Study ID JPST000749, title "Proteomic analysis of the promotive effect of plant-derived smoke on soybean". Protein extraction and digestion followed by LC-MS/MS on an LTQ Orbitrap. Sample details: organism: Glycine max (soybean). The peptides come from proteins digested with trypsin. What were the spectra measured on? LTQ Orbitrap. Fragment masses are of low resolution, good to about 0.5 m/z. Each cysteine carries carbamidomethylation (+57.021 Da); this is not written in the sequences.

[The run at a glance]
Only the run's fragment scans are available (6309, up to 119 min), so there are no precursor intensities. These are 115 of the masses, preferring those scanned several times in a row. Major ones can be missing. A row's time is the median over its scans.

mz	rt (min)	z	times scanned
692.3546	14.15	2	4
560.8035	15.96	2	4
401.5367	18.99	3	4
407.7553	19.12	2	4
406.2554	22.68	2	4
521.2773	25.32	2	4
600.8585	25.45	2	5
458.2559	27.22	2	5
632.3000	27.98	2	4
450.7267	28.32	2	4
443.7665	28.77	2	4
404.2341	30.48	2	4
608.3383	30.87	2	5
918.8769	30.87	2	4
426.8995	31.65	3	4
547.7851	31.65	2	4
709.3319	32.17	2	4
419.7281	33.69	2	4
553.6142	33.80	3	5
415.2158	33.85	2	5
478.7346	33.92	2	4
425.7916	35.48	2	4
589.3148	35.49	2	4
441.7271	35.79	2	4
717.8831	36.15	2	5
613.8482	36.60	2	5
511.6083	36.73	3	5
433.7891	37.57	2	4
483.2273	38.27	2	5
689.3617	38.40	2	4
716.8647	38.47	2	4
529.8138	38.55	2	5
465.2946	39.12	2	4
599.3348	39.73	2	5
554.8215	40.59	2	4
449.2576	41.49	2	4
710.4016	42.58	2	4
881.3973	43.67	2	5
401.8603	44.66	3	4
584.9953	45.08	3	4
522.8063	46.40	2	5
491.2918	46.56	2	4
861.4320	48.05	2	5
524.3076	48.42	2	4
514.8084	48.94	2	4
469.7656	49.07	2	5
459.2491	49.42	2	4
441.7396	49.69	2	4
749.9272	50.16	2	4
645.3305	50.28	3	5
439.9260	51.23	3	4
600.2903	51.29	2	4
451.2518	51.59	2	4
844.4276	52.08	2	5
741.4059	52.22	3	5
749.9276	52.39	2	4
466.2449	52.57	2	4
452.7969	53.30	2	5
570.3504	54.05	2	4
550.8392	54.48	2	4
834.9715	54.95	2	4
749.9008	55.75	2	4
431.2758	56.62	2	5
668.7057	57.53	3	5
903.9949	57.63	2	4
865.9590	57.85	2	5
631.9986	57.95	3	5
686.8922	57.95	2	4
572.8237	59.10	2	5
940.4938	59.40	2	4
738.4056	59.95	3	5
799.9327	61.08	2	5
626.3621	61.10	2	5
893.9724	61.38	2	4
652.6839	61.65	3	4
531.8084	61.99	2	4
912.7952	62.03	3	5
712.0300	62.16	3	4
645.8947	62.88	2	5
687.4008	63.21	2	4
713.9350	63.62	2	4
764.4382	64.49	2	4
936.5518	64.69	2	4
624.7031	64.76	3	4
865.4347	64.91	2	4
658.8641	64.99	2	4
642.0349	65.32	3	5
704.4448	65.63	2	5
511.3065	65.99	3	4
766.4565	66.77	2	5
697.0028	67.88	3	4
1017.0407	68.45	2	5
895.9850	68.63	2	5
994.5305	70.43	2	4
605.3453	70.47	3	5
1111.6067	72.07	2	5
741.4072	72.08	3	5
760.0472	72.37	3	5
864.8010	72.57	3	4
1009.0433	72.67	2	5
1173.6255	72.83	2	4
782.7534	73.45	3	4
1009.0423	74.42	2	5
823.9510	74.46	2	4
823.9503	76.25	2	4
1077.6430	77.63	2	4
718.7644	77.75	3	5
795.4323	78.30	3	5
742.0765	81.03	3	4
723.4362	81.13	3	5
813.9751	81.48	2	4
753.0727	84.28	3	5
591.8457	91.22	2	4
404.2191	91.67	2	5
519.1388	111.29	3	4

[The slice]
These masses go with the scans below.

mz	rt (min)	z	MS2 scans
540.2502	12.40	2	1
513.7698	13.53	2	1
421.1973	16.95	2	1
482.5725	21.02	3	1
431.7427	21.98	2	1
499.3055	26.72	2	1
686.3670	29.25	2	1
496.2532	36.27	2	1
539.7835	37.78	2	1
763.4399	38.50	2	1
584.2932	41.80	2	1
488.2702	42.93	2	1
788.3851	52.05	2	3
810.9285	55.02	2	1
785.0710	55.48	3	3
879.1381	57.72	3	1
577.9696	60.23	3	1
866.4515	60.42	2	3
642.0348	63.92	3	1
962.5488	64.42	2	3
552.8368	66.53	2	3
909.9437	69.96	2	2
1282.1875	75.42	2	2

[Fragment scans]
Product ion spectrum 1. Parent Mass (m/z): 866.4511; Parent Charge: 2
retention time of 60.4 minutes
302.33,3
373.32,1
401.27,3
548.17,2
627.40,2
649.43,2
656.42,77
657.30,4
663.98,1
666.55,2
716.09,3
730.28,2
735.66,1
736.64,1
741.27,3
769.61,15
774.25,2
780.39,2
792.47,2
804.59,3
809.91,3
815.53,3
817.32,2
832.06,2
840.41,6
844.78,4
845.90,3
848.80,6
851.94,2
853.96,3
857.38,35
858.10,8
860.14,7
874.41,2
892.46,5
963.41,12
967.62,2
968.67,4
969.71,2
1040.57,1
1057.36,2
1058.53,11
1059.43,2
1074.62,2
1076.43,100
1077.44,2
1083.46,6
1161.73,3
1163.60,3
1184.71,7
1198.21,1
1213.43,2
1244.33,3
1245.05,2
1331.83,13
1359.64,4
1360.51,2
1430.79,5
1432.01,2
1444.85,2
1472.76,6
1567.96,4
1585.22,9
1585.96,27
Ranked matches: {"DWVFTDQALPADLIK": "high"}
Marked peaks:
656.42: y6
769.61: y7
840.41: y8
968.67: y9
1083.46: y10
1184.71: y11
1331.83: y12
1430.79: y13
716.09: y13++
302.33: b2
401.27: b3
649.43: b5
892.46: b7
963.41: b8
1076.43: b9
1359.64: b12
1472.76: b13
1585.96: b14
874.41: b7-H2O
1058.53: b9-H2O
1567.96: b14-H2O
857.38: prec-H2O++
657.30: y6 iso1
969.71: y9 iso1
1077.44: b9 iso1
1360.51: b12 iso1

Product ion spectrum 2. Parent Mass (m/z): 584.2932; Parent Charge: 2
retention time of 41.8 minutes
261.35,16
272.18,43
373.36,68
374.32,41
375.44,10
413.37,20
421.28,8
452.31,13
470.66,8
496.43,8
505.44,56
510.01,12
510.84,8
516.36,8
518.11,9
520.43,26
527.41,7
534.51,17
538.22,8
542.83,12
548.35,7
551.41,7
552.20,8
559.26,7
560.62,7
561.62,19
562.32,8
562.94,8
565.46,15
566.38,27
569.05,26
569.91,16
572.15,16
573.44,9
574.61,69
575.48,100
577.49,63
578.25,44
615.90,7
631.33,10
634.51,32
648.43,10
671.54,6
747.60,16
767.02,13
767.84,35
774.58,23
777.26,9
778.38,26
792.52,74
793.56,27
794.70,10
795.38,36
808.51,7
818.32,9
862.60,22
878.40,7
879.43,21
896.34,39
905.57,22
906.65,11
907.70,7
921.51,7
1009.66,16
Ranked matches: {"SAFDLNFTPR": "high"}
Marked peaks:
272.18: y2
373.36: y3
520.43: y4
634.51: y5
747.60: y6
862.60: y7
1009.66: y8
505.44: y8++
421.28: b4
534.51: b5
648.43: b6
795.38: b7
896.34: b8
516.36: b5-H2O
631.33: b6-NH3
778.38: b7-NH3
878.40: b8-H2O
879.43: b8-NH3
575.48: prec-H2O++

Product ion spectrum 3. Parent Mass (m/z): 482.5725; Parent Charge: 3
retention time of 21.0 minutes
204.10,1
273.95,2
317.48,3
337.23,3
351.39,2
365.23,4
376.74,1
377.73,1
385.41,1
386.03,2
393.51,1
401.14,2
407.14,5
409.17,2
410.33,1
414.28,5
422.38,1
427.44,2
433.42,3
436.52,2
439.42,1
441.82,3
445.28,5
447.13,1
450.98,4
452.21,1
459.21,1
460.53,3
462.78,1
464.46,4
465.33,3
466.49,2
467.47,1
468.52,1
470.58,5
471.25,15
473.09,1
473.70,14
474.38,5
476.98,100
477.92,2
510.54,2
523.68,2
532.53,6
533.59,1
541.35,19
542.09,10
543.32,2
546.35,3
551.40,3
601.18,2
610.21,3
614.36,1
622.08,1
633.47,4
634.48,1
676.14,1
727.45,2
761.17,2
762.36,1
Ranked matches: {"[Acetyl]-ANHPLTHSHSFR": "high"}
Marked peaks:
409.17: y3
546.35: y4
633.47: y5
436.52: y7++
541.35: y9++
365.23: b3
450.98: b8++
337.23: a3
476.98: prec-H2O+++
634.48: y5 iso1

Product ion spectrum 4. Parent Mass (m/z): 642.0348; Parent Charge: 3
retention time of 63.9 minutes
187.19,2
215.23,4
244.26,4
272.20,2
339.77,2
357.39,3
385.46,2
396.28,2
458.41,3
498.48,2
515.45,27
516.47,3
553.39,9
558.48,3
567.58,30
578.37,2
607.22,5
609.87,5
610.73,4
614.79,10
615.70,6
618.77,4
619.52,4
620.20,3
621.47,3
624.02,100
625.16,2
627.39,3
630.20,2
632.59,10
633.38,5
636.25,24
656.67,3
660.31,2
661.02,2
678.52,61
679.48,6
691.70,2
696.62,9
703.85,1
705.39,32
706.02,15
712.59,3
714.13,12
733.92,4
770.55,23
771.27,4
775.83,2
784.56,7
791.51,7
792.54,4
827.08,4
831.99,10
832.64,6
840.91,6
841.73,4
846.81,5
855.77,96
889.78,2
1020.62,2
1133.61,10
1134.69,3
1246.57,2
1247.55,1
Ranked matches: {"TLGLLDVGHNLIYGTLPK": "high"}
Marked peaks:
458.41: y4
515.45: y5
678.52: y6
791.51: y7
396.28: y7++
607.22: y11++
656.67: y12++
714.13: y13++
770.55: y14++
827.08: y15++
855.77: y16++
215.23: b2
272.20: b3
498.48: b5
712.59: b7
1020.62: b10
1133.61: b11
567.58: b11++
624.02: b12++
705.39: b13++
733.92: b14++
784.56: b15++
889.78: b17++
614.79: b12-H2O++
696.62: b13-H2O++
831.99: b16-H2O++
636.25: prec-H2O+++
516.47: y5 iso1
679.48: y6 iso1
792.54: y7 iso1
1134.69: b11 iso1

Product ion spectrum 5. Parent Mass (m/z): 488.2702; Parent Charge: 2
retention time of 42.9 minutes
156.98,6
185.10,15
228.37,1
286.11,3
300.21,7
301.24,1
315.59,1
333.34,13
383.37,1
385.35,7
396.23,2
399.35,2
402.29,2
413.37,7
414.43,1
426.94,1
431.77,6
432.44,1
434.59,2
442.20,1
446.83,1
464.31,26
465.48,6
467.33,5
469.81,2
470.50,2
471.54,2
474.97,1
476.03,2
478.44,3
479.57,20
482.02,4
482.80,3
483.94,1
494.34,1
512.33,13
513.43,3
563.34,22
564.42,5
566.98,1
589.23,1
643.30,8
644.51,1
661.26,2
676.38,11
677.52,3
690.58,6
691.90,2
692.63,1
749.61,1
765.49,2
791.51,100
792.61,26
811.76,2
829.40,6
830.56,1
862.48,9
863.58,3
Ranked matches: {"LADLVMWK": "fairly high"}
Marked peaks:
333.34: y2
464.31: y3
563.34: y4
676.38: y5
791.51: y6
862.48: y7
431.77: y7++
185.10: b2
300.21: b3
413.37: b4
512.33: b5
643.30: b6
829.40: b7
156.98: a2
385.35: a4
479.57: prec-H2O++
414.43: b4 iso1
465.48: y3 iso1
513.43: b5 iso1
564.42: y4 iso1
677.52: y5 iso1
792.61: y6 iso1
830.56: b7 iso1
863.58: y7 iso1

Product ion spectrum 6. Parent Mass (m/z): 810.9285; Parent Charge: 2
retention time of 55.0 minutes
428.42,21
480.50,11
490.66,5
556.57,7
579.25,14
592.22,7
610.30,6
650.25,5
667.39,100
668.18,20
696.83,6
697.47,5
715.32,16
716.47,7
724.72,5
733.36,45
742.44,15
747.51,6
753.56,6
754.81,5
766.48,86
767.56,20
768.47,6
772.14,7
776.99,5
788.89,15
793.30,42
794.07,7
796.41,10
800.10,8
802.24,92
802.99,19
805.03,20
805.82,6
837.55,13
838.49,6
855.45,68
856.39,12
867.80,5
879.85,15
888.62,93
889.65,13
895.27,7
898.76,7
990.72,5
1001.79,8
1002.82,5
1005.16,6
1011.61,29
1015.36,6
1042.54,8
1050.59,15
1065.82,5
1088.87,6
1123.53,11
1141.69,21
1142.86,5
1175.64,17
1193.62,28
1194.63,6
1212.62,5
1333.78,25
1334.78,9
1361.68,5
Ranked matches: {"NDSESSIPLVVSVFK": "high"}
Marked peaks:
480.50: y4
579.25: y5
888.62: y8
1001.79: y9
1088.87: y10
1175.64: y11
733.36: b7
1042.54: b10
1141.69: b11
715.32: b7-H2O
1123.53: b11-H2O
592.22: a6
802.24: prec-H2O++
716.47: b7-H2O iso1
889.65: y8 iso1
1002.82: y9 iso1
1142.86: b11 iso1

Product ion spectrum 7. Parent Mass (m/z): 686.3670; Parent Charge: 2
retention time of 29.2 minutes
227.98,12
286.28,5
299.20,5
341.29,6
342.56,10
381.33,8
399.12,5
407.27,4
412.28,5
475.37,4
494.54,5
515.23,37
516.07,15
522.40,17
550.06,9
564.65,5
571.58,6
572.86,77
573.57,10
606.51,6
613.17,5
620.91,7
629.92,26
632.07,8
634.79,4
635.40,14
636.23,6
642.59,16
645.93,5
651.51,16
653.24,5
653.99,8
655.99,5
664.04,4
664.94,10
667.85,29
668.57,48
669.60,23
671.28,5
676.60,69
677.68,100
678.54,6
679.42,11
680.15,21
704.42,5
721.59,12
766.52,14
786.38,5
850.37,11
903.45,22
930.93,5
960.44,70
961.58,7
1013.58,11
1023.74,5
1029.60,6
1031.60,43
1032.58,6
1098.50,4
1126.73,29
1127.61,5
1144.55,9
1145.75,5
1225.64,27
Ranked matches: {"INLAGHDEYIVK": "high"}
Marked peaks:
522.40: y4
651.51: y5
766.52: y6
903.45: y7
960.44: y8
1031.60: y9
1144.55: y10
572.86: y10++
629.92: y11++
227.98: b2
412.28: b4
606.51: b6
721.59: b7
850.37: b8
1013.58: b9
1225.64: b11
704.42: b7-NH3
1126.73: b10 or y10-H2O
677.68: prec-H2O++
961.58: y8 iso1
1032.58: y9 iso1

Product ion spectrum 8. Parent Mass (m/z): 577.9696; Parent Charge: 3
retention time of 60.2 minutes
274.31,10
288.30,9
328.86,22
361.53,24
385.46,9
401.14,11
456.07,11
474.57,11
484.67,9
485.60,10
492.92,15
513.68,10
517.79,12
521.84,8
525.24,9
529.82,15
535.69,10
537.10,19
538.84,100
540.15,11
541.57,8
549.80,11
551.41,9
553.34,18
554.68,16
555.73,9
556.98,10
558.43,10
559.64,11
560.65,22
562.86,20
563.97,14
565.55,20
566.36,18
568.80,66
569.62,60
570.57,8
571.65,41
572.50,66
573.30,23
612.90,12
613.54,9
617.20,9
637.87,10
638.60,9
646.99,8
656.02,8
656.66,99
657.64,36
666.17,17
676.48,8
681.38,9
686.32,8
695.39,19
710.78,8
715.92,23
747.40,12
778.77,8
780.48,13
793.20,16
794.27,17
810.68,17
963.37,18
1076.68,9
The same neutral mass as scan 1, at another charge and at about the same time. Recurring here: that scan's b3, b8, b9, y6 and y13++.
Ranked matches: {"DWVFTDQALPADLIK": "fairly high"}
Marked peaks:
656.66: y6
328.86: y6++
385.46: y7++
715.92: y13++
401.14: b3
963.37: b8
1076.68: b9
538.84: b9++
657.64: y6 iso1

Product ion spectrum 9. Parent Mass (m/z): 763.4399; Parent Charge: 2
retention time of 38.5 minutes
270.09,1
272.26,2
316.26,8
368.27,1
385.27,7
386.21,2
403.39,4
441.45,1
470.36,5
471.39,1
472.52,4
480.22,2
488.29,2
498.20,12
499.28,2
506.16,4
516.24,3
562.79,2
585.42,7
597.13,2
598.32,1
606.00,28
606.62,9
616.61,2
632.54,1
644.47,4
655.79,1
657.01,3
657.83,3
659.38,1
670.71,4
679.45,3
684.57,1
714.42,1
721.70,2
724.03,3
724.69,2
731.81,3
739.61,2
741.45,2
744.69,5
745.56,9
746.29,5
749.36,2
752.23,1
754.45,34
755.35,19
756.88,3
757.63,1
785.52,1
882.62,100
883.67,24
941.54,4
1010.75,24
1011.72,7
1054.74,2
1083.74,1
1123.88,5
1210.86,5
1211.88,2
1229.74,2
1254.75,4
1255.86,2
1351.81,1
Ranked matches: {"WESIKPTVITVPR": "high"}
Marked peaks:
272.26: y2
472.52: y4
585.42: y5
882.62: y8
1010.75: y9
506.16: y9++
1123.88: y10
1210.86: y11
606.00: y11++
670.71: y12++
316.26: b2
403.39: b3
516.24: b4
644.47: b5
741.45: b6
941.54: b8
1254.75: b11
385.27: b3-H2O
498.20: b4-H2O
754.45: prec-H2O++
386.21: b3-H2O iso1
499.28: b4-H2O iso1
883.67: y8 iso1
1011.72: y9 iso1
1211.88: y11 iso1
1255.86: b11 iso1

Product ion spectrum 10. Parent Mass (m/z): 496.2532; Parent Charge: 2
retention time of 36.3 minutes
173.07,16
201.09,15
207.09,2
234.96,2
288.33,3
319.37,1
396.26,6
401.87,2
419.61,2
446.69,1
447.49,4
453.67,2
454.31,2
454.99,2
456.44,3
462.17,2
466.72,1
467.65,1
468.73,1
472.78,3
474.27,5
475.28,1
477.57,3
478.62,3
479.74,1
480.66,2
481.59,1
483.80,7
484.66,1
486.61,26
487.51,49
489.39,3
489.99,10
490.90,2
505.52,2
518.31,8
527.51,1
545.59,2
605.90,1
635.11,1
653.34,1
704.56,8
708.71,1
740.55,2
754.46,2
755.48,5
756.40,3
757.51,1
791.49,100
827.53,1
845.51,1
Ranked matches: {"SISWANWK": "high"}
Marked peaks:
447.49: y3
518.31: y4
704.56: y5
791.49: y6
396.26: y6++
201.09: b2
288.33: b3
474.27: b4
456.44: b4-H2O
173.07: a2
487.51: prec-H2O++
475.28: b4 iso1

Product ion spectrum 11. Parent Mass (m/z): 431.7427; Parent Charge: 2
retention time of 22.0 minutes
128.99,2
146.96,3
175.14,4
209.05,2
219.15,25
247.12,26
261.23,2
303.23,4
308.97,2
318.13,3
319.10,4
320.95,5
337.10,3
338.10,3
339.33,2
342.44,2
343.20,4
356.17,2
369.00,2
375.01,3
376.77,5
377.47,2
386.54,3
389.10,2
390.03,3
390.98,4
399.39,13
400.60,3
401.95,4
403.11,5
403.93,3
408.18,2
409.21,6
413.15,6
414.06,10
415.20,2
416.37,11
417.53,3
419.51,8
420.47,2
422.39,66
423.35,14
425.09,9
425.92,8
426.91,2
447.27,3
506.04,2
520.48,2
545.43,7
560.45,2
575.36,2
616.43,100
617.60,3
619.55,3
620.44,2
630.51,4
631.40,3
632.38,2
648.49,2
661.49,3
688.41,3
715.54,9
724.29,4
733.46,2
Ranked matches: {"FVAELQR": "fairly high", "M[Oxidation]VAEKIR": "very low"}
More than one sequence is compatible with the scan.
Marked peaks, taking the likeliest candidate:
175.14: y1
303.23: y2
416.37: y3
545.43: y4
616.43: y5
715.54: y6
247.12: b2
447.27: b4
560.45: b5
688.41: b6
399.39: y3-NH3
219.15: a2
422.39: prec-H2O++
417.53: y3 iso1
617.60: y5 iso1

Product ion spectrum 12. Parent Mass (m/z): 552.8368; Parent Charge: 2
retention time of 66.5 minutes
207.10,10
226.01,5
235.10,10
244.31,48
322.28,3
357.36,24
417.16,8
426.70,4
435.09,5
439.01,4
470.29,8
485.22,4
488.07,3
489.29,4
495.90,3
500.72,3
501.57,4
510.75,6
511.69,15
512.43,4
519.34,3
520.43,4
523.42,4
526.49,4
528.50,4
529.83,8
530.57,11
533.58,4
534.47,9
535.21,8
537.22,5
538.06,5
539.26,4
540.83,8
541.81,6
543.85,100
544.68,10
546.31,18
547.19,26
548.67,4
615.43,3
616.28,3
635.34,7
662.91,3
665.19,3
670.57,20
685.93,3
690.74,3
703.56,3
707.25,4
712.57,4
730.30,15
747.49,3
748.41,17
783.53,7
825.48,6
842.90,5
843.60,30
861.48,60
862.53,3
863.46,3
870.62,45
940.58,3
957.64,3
Ranked matches: {"SFSLLSLLPK": "high"}
Marked peaks:
244.31: y2
357.36: y3
470.29: y4
670.57: y6
783.53: y7
870.62: y8
235.10: b2
322.28: b3
635.34: b6
748.41: b7
861.48: b8
417.16: b4-H2O
843.60: b8-H2O
940.58: b9-H2O
207.10: a2
543.85: prec-H2O++
862.53: b8 iso1

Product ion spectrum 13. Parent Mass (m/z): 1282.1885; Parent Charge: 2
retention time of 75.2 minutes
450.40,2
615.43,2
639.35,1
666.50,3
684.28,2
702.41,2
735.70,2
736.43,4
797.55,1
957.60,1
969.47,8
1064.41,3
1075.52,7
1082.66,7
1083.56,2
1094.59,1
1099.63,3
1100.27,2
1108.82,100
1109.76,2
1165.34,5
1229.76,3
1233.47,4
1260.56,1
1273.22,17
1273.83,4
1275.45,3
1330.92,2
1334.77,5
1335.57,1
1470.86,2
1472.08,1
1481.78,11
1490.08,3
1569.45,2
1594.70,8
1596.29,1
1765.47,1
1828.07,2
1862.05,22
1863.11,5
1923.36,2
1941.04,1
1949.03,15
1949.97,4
Ranked matches: {"FSIPGISPGIIFTGTPLEIEFAEK": "fairly high"}
Marked peaks:
736.43: y6
1075.52: y9
1334.77: y12
1481.78: y13
1862.05: y17
1949.03: y18
1108.82: y21++
1165.34: y22++
615.43: b6
702.41: b7
969.47: b10
1082.66: b11
1229.76: b12
1330.92: b13
1828.07: b18
1941.04: b19
1099.63: y21-H2O++
684.28: b7-H2O
1470.86: b15-H2O
1273.22: prec-H2O++
1083.56: b11 iso1
1335.57: y12 iso1
1863.11: y17 iso1
1949.97: y18 iso1

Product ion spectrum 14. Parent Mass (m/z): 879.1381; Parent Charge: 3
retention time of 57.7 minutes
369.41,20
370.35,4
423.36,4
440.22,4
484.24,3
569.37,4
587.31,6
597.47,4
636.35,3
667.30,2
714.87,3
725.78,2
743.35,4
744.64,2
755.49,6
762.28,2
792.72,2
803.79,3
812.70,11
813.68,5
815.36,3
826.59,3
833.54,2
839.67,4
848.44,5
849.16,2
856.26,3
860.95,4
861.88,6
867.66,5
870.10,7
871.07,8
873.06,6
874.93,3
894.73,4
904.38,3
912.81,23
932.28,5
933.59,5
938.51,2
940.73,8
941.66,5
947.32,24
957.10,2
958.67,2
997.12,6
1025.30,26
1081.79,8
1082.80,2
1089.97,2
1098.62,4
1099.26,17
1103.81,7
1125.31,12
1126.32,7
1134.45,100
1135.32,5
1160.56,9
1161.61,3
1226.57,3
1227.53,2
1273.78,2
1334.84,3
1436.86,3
Ranked matches: {"ATSTLLGVPLGHNSSFLQGPAFAPPR": "fairly high"}
Marked peaks:
369.41: y3
440.22: y4
755.49: y7
812.70: y8
940.73: y9
947.32: y18++
1081.79: y21++
912.81: b18++
1134.45: b23++
423.36: y4-NH3
1125.31: b23-H2O++
1025.30: y20++ or b21++
370.35: y3 iso1
941.66: y9 iso1

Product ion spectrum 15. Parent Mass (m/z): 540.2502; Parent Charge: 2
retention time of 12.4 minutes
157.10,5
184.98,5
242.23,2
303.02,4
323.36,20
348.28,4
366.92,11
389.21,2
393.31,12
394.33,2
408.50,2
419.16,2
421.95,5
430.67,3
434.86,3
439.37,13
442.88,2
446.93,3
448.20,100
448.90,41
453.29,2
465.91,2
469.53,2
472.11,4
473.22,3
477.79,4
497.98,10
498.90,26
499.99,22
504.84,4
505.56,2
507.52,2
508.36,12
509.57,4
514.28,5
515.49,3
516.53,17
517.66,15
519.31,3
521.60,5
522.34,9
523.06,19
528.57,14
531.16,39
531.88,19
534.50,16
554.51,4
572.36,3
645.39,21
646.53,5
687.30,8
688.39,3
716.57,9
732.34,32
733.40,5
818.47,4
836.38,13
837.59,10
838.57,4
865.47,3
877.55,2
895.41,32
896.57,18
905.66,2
Ranked matches: {"AIYSHDMSR": "high"}
Marked peaks:
393.31: y3
508.36: y4
645.39: y5
323.36: y5++
732.34: y6
366.92: y6++
895.41: y7
448.20: y7++
504.84: y8++
348.28: b3
572.36: b5
687.30: b6
818.47: b7
439.37: y7-H2O++
531.16: prec-H2O++
394.33: y3 iso1
646.53: y5 iso1
688.39: b6 iso1
733.40: y6 iso1
896.57: y7 iso1

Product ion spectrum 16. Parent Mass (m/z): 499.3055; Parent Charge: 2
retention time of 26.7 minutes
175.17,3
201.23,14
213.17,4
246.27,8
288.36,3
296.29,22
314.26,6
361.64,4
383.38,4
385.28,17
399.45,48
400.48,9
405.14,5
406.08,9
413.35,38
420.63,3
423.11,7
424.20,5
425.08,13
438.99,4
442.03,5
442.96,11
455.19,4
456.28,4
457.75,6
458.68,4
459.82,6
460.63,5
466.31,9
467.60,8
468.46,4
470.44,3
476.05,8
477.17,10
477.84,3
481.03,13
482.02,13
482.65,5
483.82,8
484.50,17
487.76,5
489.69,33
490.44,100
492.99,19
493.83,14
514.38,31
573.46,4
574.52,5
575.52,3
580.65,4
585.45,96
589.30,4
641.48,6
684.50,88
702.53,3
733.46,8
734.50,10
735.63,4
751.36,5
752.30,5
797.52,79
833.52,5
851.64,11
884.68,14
Ranked matches: {"ISIVANPGVK": "high"}
Marked peaks:
246.27: y2
514.38: y5
585.45: y6
684.50: y7
797.52: y8
399.45: y8++
884.68: y9
442.96: y9++
201.23: b2
314.26: b3
413.35: b4
484.50: b5
851.64: b9
383.38: y4-NH3
296.29: b3-H2O
466.31: b5-H2O
734.50: b8-H2O
833.52: b9-H2O
385.28: a4
490.44: prec-H2O++

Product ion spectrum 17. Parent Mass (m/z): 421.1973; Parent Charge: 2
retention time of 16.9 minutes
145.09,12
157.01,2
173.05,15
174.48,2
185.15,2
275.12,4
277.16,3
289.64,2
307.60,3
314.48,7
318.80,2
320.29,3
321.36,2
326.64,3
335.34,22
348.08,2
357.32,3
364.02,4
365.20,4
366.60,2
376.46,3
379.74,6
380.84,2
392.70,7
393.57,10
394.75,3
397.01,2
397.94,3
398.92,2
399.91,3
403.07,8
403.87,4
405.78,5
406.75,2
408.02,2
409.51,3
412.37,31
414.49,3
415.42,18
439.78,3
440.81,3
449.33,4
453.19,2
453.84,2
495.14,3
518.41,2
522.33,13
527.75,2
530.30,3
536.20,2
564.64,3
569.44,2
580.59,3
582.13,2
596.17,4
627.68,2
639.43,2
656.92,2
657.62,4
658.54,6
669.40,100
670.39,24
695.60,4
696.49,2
Ranked matches: {"TAFESMR": "fairly high"}
Marked peaks:
522.33: y4
669.40: y5
335.34: y5++
173.05: b2
320.29: b3
449.33: b4
145.09: a2
412.37: prec-H2O++
670.39: y5 iso1

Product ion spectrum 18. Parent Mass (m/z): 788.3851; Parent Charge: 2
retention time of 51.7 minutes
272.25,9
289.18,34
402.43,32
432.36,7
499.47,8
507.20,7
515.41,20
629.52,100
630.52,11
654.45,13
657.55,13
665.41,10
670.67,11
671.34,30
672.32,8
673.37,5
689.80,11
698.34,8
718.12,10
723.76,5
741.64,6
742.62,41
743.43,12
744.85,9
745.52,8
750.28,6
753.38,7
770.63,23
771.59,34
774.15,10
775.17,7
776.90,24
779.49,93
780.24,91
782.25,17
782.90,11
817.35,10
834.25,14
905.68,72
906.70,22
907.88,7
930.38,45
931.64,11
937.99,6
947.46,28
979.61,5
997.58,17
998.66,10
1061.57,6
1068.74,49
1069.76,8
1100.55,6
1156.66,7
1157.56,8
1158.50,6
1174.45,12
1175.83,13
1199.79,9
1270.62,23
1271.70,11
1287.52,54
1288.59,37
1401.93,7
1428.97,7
Ranked matches: {"FDNMYYINLLNR": "high"}
Marked peaks:
289.18: y2
402.43: y3
515.41: y4
629.52: y5
742.62: y6
905.68: y7
1068.74: y8
1199.79: y9
657.55: y10++
1428.97: y11
671.34: b5
834.25: b6
947.46: b7
1061.57: b8
1174.45: b9
1287.52: b10
1401.93: b11
272.25: y2-NH3
654.45: b5-NH3
817.35: b6-NH3
1156.66: b9-H2O
1157.56: b9-NH3
1270.62: b10-NH3
779.49: prec-H2O++
630.52: y5 iso1
672.32: b5 iso1
743.43: y6 iso1
906.70: y7 iso1
1069.76: y8 iso1
1158.50: b9-NH3 iso1
1271.70: b10-NH3 iso1
1288.59: b10 iso1

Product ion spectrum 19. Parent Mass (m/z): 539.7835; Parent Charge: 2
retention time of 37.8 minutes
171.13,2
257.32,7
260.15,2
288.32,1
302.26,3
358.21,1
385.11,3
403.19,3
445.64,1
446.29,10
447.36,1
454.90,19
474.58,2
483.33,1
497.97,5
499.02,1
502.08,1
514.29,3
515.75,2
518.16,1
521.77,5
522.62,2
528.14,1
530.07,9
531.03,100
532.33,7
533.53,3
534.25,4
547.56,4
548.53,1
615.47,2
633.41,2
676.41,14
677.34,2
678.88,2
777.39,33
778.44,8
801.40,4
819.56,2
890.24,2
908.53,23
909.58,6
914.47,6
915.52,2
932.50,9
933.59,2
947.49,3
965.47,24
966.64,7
Ranked matches: {"IGMTETWLK": "high"}
Marked peaks:
260.15: y2
446.29: y3
676.41: y5
777.39: y6
908.53: y7
454.90: y7++
965.47: y8
302.26: b3
403.19: b4
532.33: b5
932.50: b8
947.49: y8-H2O
385.11: b4-H2O
514.29: b5-H2O
615.47: b6-H2O
801.40: b7-H2O
914.47: b8-H2O
531.03: prec-H2O++
447.36: y3 iso1
677.34: y5 iso1
778.44: y6 iso1
909.58: y7 iso1
915.52: b8-H2O iso1
933.59: b8 iso1
966.64: y8 iso1

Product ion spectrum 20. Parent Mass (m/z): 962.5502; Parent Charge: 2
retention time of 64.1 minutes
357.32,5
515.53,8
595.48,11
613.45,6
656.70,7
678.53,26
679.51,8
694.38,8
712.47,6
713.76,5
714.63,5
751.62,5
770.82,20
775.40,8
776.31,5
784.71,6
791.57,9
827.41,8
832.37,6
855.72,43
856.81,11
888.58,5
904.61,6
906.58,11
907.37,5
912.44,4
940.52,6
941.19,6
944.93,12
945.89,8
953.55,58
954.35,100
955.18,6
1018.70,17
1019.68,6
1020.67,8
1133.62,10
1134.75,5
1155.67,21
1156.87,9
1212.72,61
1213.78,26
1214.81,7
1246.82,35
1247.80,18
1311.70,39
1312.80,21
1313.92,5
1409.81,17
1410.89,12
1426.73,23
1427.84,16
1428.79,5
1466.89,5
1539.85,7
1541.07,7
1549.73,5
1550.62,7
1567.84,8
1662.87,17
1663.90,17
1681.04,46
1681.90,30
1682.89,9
The same neutral mass as scan 4, in a different charge state and at about the same time. The peaks in common include scan 4's b10, b11, y5, y6, y7, y14++, y15++ and y16++.
Ranked matches: {"TLGLLDVGHNLIYGTLPK": "high"}
Marked peaks:
515.53: y5
678.53: y6
791.57: y7
904.61: y8
1018.70: y9
1155.67: y10
1212.72: y11
1311.70: y12
1426.73: y13
770.82: y14++
827.41: y15++
855.72: y16++
613.45: b6
712.47: b7
906.58: b9
1020.67: b10
1133.62: b11
1246.82: b12
1409.81: b13
1466.89: b14
1567.84: b15
1681.04: b16
595.48: b6-H2O
694.38: b7-H2O
751.62: b8-H2O
888.58: b9-H2O
953.55: prec-H2O++
679.51: y6 iso1
1019.68: y9 iso1
1134.75: b11 iso1
1213.78: y11 iso1
1247.80: b12 iso1
1312.80: y12 iso1
1410.89: b13 iso1
1427.84: y13 iso1
1681.90: b16 iso1

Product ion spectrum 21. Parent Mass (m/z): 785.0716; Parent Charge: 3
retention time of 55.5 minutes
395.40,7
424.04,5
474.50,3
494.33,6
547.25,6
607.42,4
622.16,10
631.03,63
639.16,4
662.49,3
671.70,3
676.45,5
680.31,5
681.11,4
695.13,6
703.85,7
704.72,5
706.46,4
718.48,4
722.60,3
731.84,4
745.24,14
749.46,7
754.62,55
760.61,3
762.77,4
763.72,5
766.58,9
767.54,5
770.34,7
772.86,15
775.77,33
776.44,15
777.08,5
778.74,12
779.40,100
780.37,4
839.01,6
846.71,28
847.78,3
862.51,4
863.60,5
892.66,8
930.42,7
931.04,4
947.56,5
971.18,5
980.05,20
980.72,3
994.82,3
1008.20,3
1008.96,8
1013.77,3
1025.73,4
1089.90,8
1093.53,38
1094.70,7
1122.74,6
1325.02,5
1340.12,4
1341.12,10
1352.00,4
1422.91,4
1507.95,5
Ranked matches: {"IFFANHTYVPSETPAALVGYR": "high"}
Marked peaks:
395.40: y3
494.33: y4
607.42: y5
749.46: y7
846.71: y8
947.56: y9
631.03: y12++
1093.53: b9
1507.95: b13
754.62: b13++
980.05: b18++
622.16: y12-H2O++
779.40: prec-H2O+++
847.78: y8 iso1
1094.70: b9 iso1

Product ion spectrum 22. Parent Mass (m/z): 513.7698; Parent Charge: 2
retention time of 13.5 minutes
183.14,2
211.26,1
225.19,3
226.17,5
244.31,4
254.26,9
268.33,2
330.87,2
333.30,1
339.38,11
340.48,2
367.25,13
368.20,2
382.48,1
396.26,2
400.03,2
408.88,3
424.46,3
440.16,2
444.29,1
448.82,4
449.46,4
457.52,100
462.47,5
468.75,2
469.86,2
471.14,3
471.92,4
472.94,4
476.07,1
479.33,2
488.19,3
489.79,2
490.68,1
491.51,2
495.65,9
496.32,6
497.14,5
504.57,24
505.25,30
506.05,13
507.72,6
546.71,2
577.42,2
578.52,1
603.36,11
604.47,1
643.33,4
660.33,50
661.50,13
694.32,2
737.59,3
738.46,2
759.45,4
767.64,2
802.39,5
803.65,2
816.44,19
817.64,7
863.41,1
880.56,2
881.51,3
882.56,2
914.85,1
Ranked matches: {"LPGVGGGNNNK": "high"}
Marked peaks:
603.36: y6
660.33: y7
759.45: y8
816.44: y9
408.88: y9++
457.52: y10++
367.25: b4
424.46: b5
643.33: y7-NH3
183.14: a2
339.38: a4
396.26: a5
505.25: prec-H2O++
368.20: b4 iso1
604.47: y6 iso1
661.50: y7 iso1
817.64: y9 iso1

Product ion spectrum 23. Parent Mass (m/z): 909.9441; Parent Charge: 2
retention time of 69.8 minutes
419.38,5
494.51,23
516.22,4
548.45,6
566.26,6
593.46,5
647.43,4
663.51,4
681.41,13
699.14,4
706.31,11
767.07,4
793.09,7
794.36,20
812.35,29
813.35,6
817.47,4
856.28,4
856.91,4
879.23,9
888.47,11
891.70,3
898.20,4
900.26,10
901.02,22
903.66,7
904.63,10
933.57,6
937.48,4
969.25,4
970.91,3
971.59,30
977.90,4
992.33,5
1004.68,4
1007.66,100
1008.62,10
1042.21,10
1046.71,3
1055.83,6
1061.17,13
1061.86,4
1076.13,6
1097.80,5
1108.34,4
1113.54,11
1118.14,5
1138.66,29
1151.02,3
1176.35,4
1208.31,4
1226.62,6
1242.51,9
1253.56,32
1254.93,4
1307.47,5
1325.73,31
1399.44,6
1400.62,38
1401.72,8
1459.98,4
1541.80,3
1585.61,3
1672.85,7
Ranked matches: {"FSALFDMPGFLVSEMK": "high"}
Marked peaks:
494.51: y4
593.46: y5
706.31: y6
1007.66: y9
1138.66: y10
1253.56: y11
1400.62: y12
793.09: y14++
419.38: b4
566.26: b5
681.41: b6
812.35: b7
1113.54: b10
1226.62: b11
1325.73: b12
1541.80: b14
1672.85: b15
548.45: b5-H2O
663.51: b6-H2O
794.36: b7-H2O
901.02: prec-H2O++
813.35: b7 iso1
1008.62: y9 iso1
1401.72: y12 iso1

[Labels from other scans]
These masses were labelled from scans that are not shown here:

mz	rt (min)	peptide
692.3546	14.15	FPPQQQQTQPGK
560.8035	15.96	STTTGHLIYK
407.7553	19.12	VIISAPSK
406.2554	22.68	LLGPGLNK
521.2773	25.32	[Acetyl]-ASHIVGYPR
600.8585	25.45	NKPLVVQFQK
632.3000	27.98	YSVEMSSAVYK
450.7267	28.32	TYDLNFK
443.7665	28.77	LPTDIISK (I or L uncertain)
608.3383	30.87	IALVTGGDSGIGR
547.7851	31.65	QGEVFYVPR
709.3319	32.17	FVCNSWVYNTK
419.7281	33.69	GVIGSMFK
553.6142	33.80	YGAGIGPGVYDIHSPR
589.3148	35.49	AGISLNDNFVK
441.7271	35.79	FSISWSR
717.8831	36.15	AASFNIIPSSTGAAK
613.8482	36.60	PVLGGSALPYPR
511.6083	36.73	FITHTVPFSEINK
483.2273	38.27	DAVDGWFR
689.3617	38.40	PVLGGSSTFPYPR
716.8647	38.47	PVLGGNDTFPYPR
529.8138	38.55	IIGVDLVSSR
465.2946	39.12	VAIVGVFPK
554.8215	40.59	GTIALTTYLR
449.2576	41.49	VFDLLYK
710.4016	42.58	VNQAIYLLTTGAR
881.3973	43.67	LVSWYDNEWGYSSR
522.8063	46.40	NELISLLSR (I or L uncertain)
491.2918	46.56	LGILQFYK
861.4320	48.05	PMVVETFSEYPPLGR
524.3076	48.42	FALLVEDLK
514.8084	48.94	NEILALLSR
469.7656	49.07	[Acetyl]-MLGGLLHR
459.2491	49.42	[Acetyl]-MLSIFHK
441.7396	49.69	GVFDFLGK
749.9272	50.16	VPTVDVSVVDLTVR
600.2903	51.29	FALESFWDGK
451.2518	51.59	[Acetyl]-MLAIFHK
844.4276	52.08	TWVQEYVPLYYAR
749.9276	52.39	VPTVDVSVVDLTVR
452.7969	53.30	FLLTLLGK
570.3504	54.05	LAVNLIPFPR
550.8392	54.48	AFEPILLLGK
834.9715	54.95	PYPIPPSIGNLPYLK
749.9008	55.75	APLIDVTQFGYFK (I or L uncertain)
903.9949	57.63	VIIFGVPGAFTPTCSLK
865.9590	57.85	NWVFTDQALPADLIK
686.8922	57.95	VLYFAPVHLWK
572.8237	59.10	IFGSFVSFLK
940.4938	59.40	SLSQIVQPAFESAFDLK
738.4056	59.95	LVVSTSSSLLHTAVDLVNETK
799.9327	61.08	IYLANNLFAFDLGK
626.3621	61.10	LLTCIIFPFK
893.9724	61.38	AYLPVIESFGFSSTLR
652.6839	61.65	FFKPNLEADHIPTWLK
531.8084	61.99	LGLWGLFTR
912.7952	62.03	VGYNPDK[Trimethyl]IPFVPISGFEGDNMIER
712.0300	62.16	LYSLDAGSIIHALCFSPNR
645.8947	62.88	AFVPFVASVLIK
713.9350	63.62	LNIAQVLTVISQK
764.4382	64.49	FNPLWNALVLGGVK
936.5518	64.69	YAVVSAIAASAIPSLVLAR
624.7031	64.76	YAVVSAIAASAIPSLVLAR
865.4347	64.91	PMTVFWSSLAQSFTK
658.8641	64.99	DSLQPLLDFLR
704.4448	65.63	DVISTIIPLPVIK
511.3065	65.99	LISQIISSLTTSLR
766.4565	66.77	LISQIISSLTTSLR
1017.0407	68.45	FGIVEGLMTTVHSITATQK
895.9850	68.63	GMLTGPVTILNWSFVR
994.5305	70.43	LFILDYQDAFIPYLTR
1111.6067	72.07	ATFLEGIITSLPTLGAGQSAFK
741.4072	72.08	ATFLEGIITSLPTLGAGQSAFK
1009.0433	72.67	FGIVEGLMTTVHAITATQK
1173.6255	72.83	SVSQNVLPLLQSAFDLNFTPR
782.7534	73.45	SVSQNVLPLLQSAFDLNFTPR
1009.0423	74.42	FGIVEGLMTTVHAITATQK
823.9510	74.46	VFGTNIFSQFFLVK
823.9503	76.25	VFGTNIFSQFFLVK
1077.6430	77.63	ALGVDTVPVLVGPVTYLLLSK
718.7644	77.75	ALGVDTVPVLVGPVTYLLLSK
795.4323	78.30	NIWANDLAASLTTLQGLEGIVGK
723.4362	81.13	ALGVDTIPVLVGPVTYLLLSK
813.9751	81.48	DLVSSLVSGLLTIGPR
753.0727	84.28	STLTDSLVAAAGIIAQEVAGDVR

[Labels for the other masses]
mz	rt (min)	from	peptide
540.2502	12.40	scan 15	AIYSHDMSR
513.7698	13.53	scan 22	LPGVGGGNNNK
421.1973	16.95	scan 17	TAFESMR
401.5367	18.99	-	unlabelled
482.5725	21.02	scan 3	[Acetyl]-ANHPLTHSHSFR
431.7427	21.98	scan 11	FVAELQR
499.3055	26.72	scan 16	ISIVANPGVK
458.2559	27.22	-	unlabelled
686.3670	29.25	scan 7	INLAGHDEYIVK
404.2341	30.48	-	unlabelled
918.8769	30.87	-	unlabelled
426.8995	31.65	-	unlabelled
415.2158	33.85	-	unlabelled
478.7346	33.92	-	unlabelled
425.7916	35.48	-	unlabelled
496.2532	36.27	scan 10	SISWANWK
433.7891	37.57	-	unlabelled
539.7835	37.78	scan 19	IGMTETWLK
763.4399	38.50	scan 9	WESIKPTVITVPR
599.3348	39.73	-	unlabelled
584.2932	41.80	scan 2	SAFDLNFTPR
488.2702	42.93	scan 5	LADLVMWK
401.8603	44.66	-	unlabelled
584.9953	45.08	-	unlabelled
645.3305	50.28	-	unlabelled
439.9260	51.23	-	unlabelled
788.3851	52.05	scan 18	FDNMYYINLLNR
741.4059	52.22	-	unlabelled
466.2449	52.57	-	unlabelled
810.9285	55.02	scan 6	NDSESSIPLVVSVFK
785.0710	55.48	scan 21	IFFANHTYVPSETPAALVGYR
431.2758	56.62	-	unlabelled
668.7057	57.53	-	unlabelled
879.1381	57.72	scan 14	ATSTLLGVPLGHNSSFLQGPAFAPPR
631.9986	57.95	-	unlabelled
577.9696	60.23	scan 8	DWVFTDQALPADLIK
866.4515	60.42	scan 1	DWVFTDQALPADLIK
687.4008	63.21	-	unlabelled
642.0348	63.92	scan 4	TLGLLDVGHNLIYGTLPK
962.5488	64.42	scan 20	TLGLLDVGHNLIYGTLPK
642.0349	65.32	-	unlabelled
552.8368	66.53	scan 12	SFSLLSLLPK
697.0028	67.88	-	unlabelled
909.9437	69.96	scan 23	FSALFDMPGFLVSEMK
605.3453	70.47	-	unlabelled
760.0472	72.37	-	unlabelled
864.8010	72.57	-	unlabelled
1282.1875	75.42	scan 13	FSIPGISPGIIFTGTPLEIEFAEK
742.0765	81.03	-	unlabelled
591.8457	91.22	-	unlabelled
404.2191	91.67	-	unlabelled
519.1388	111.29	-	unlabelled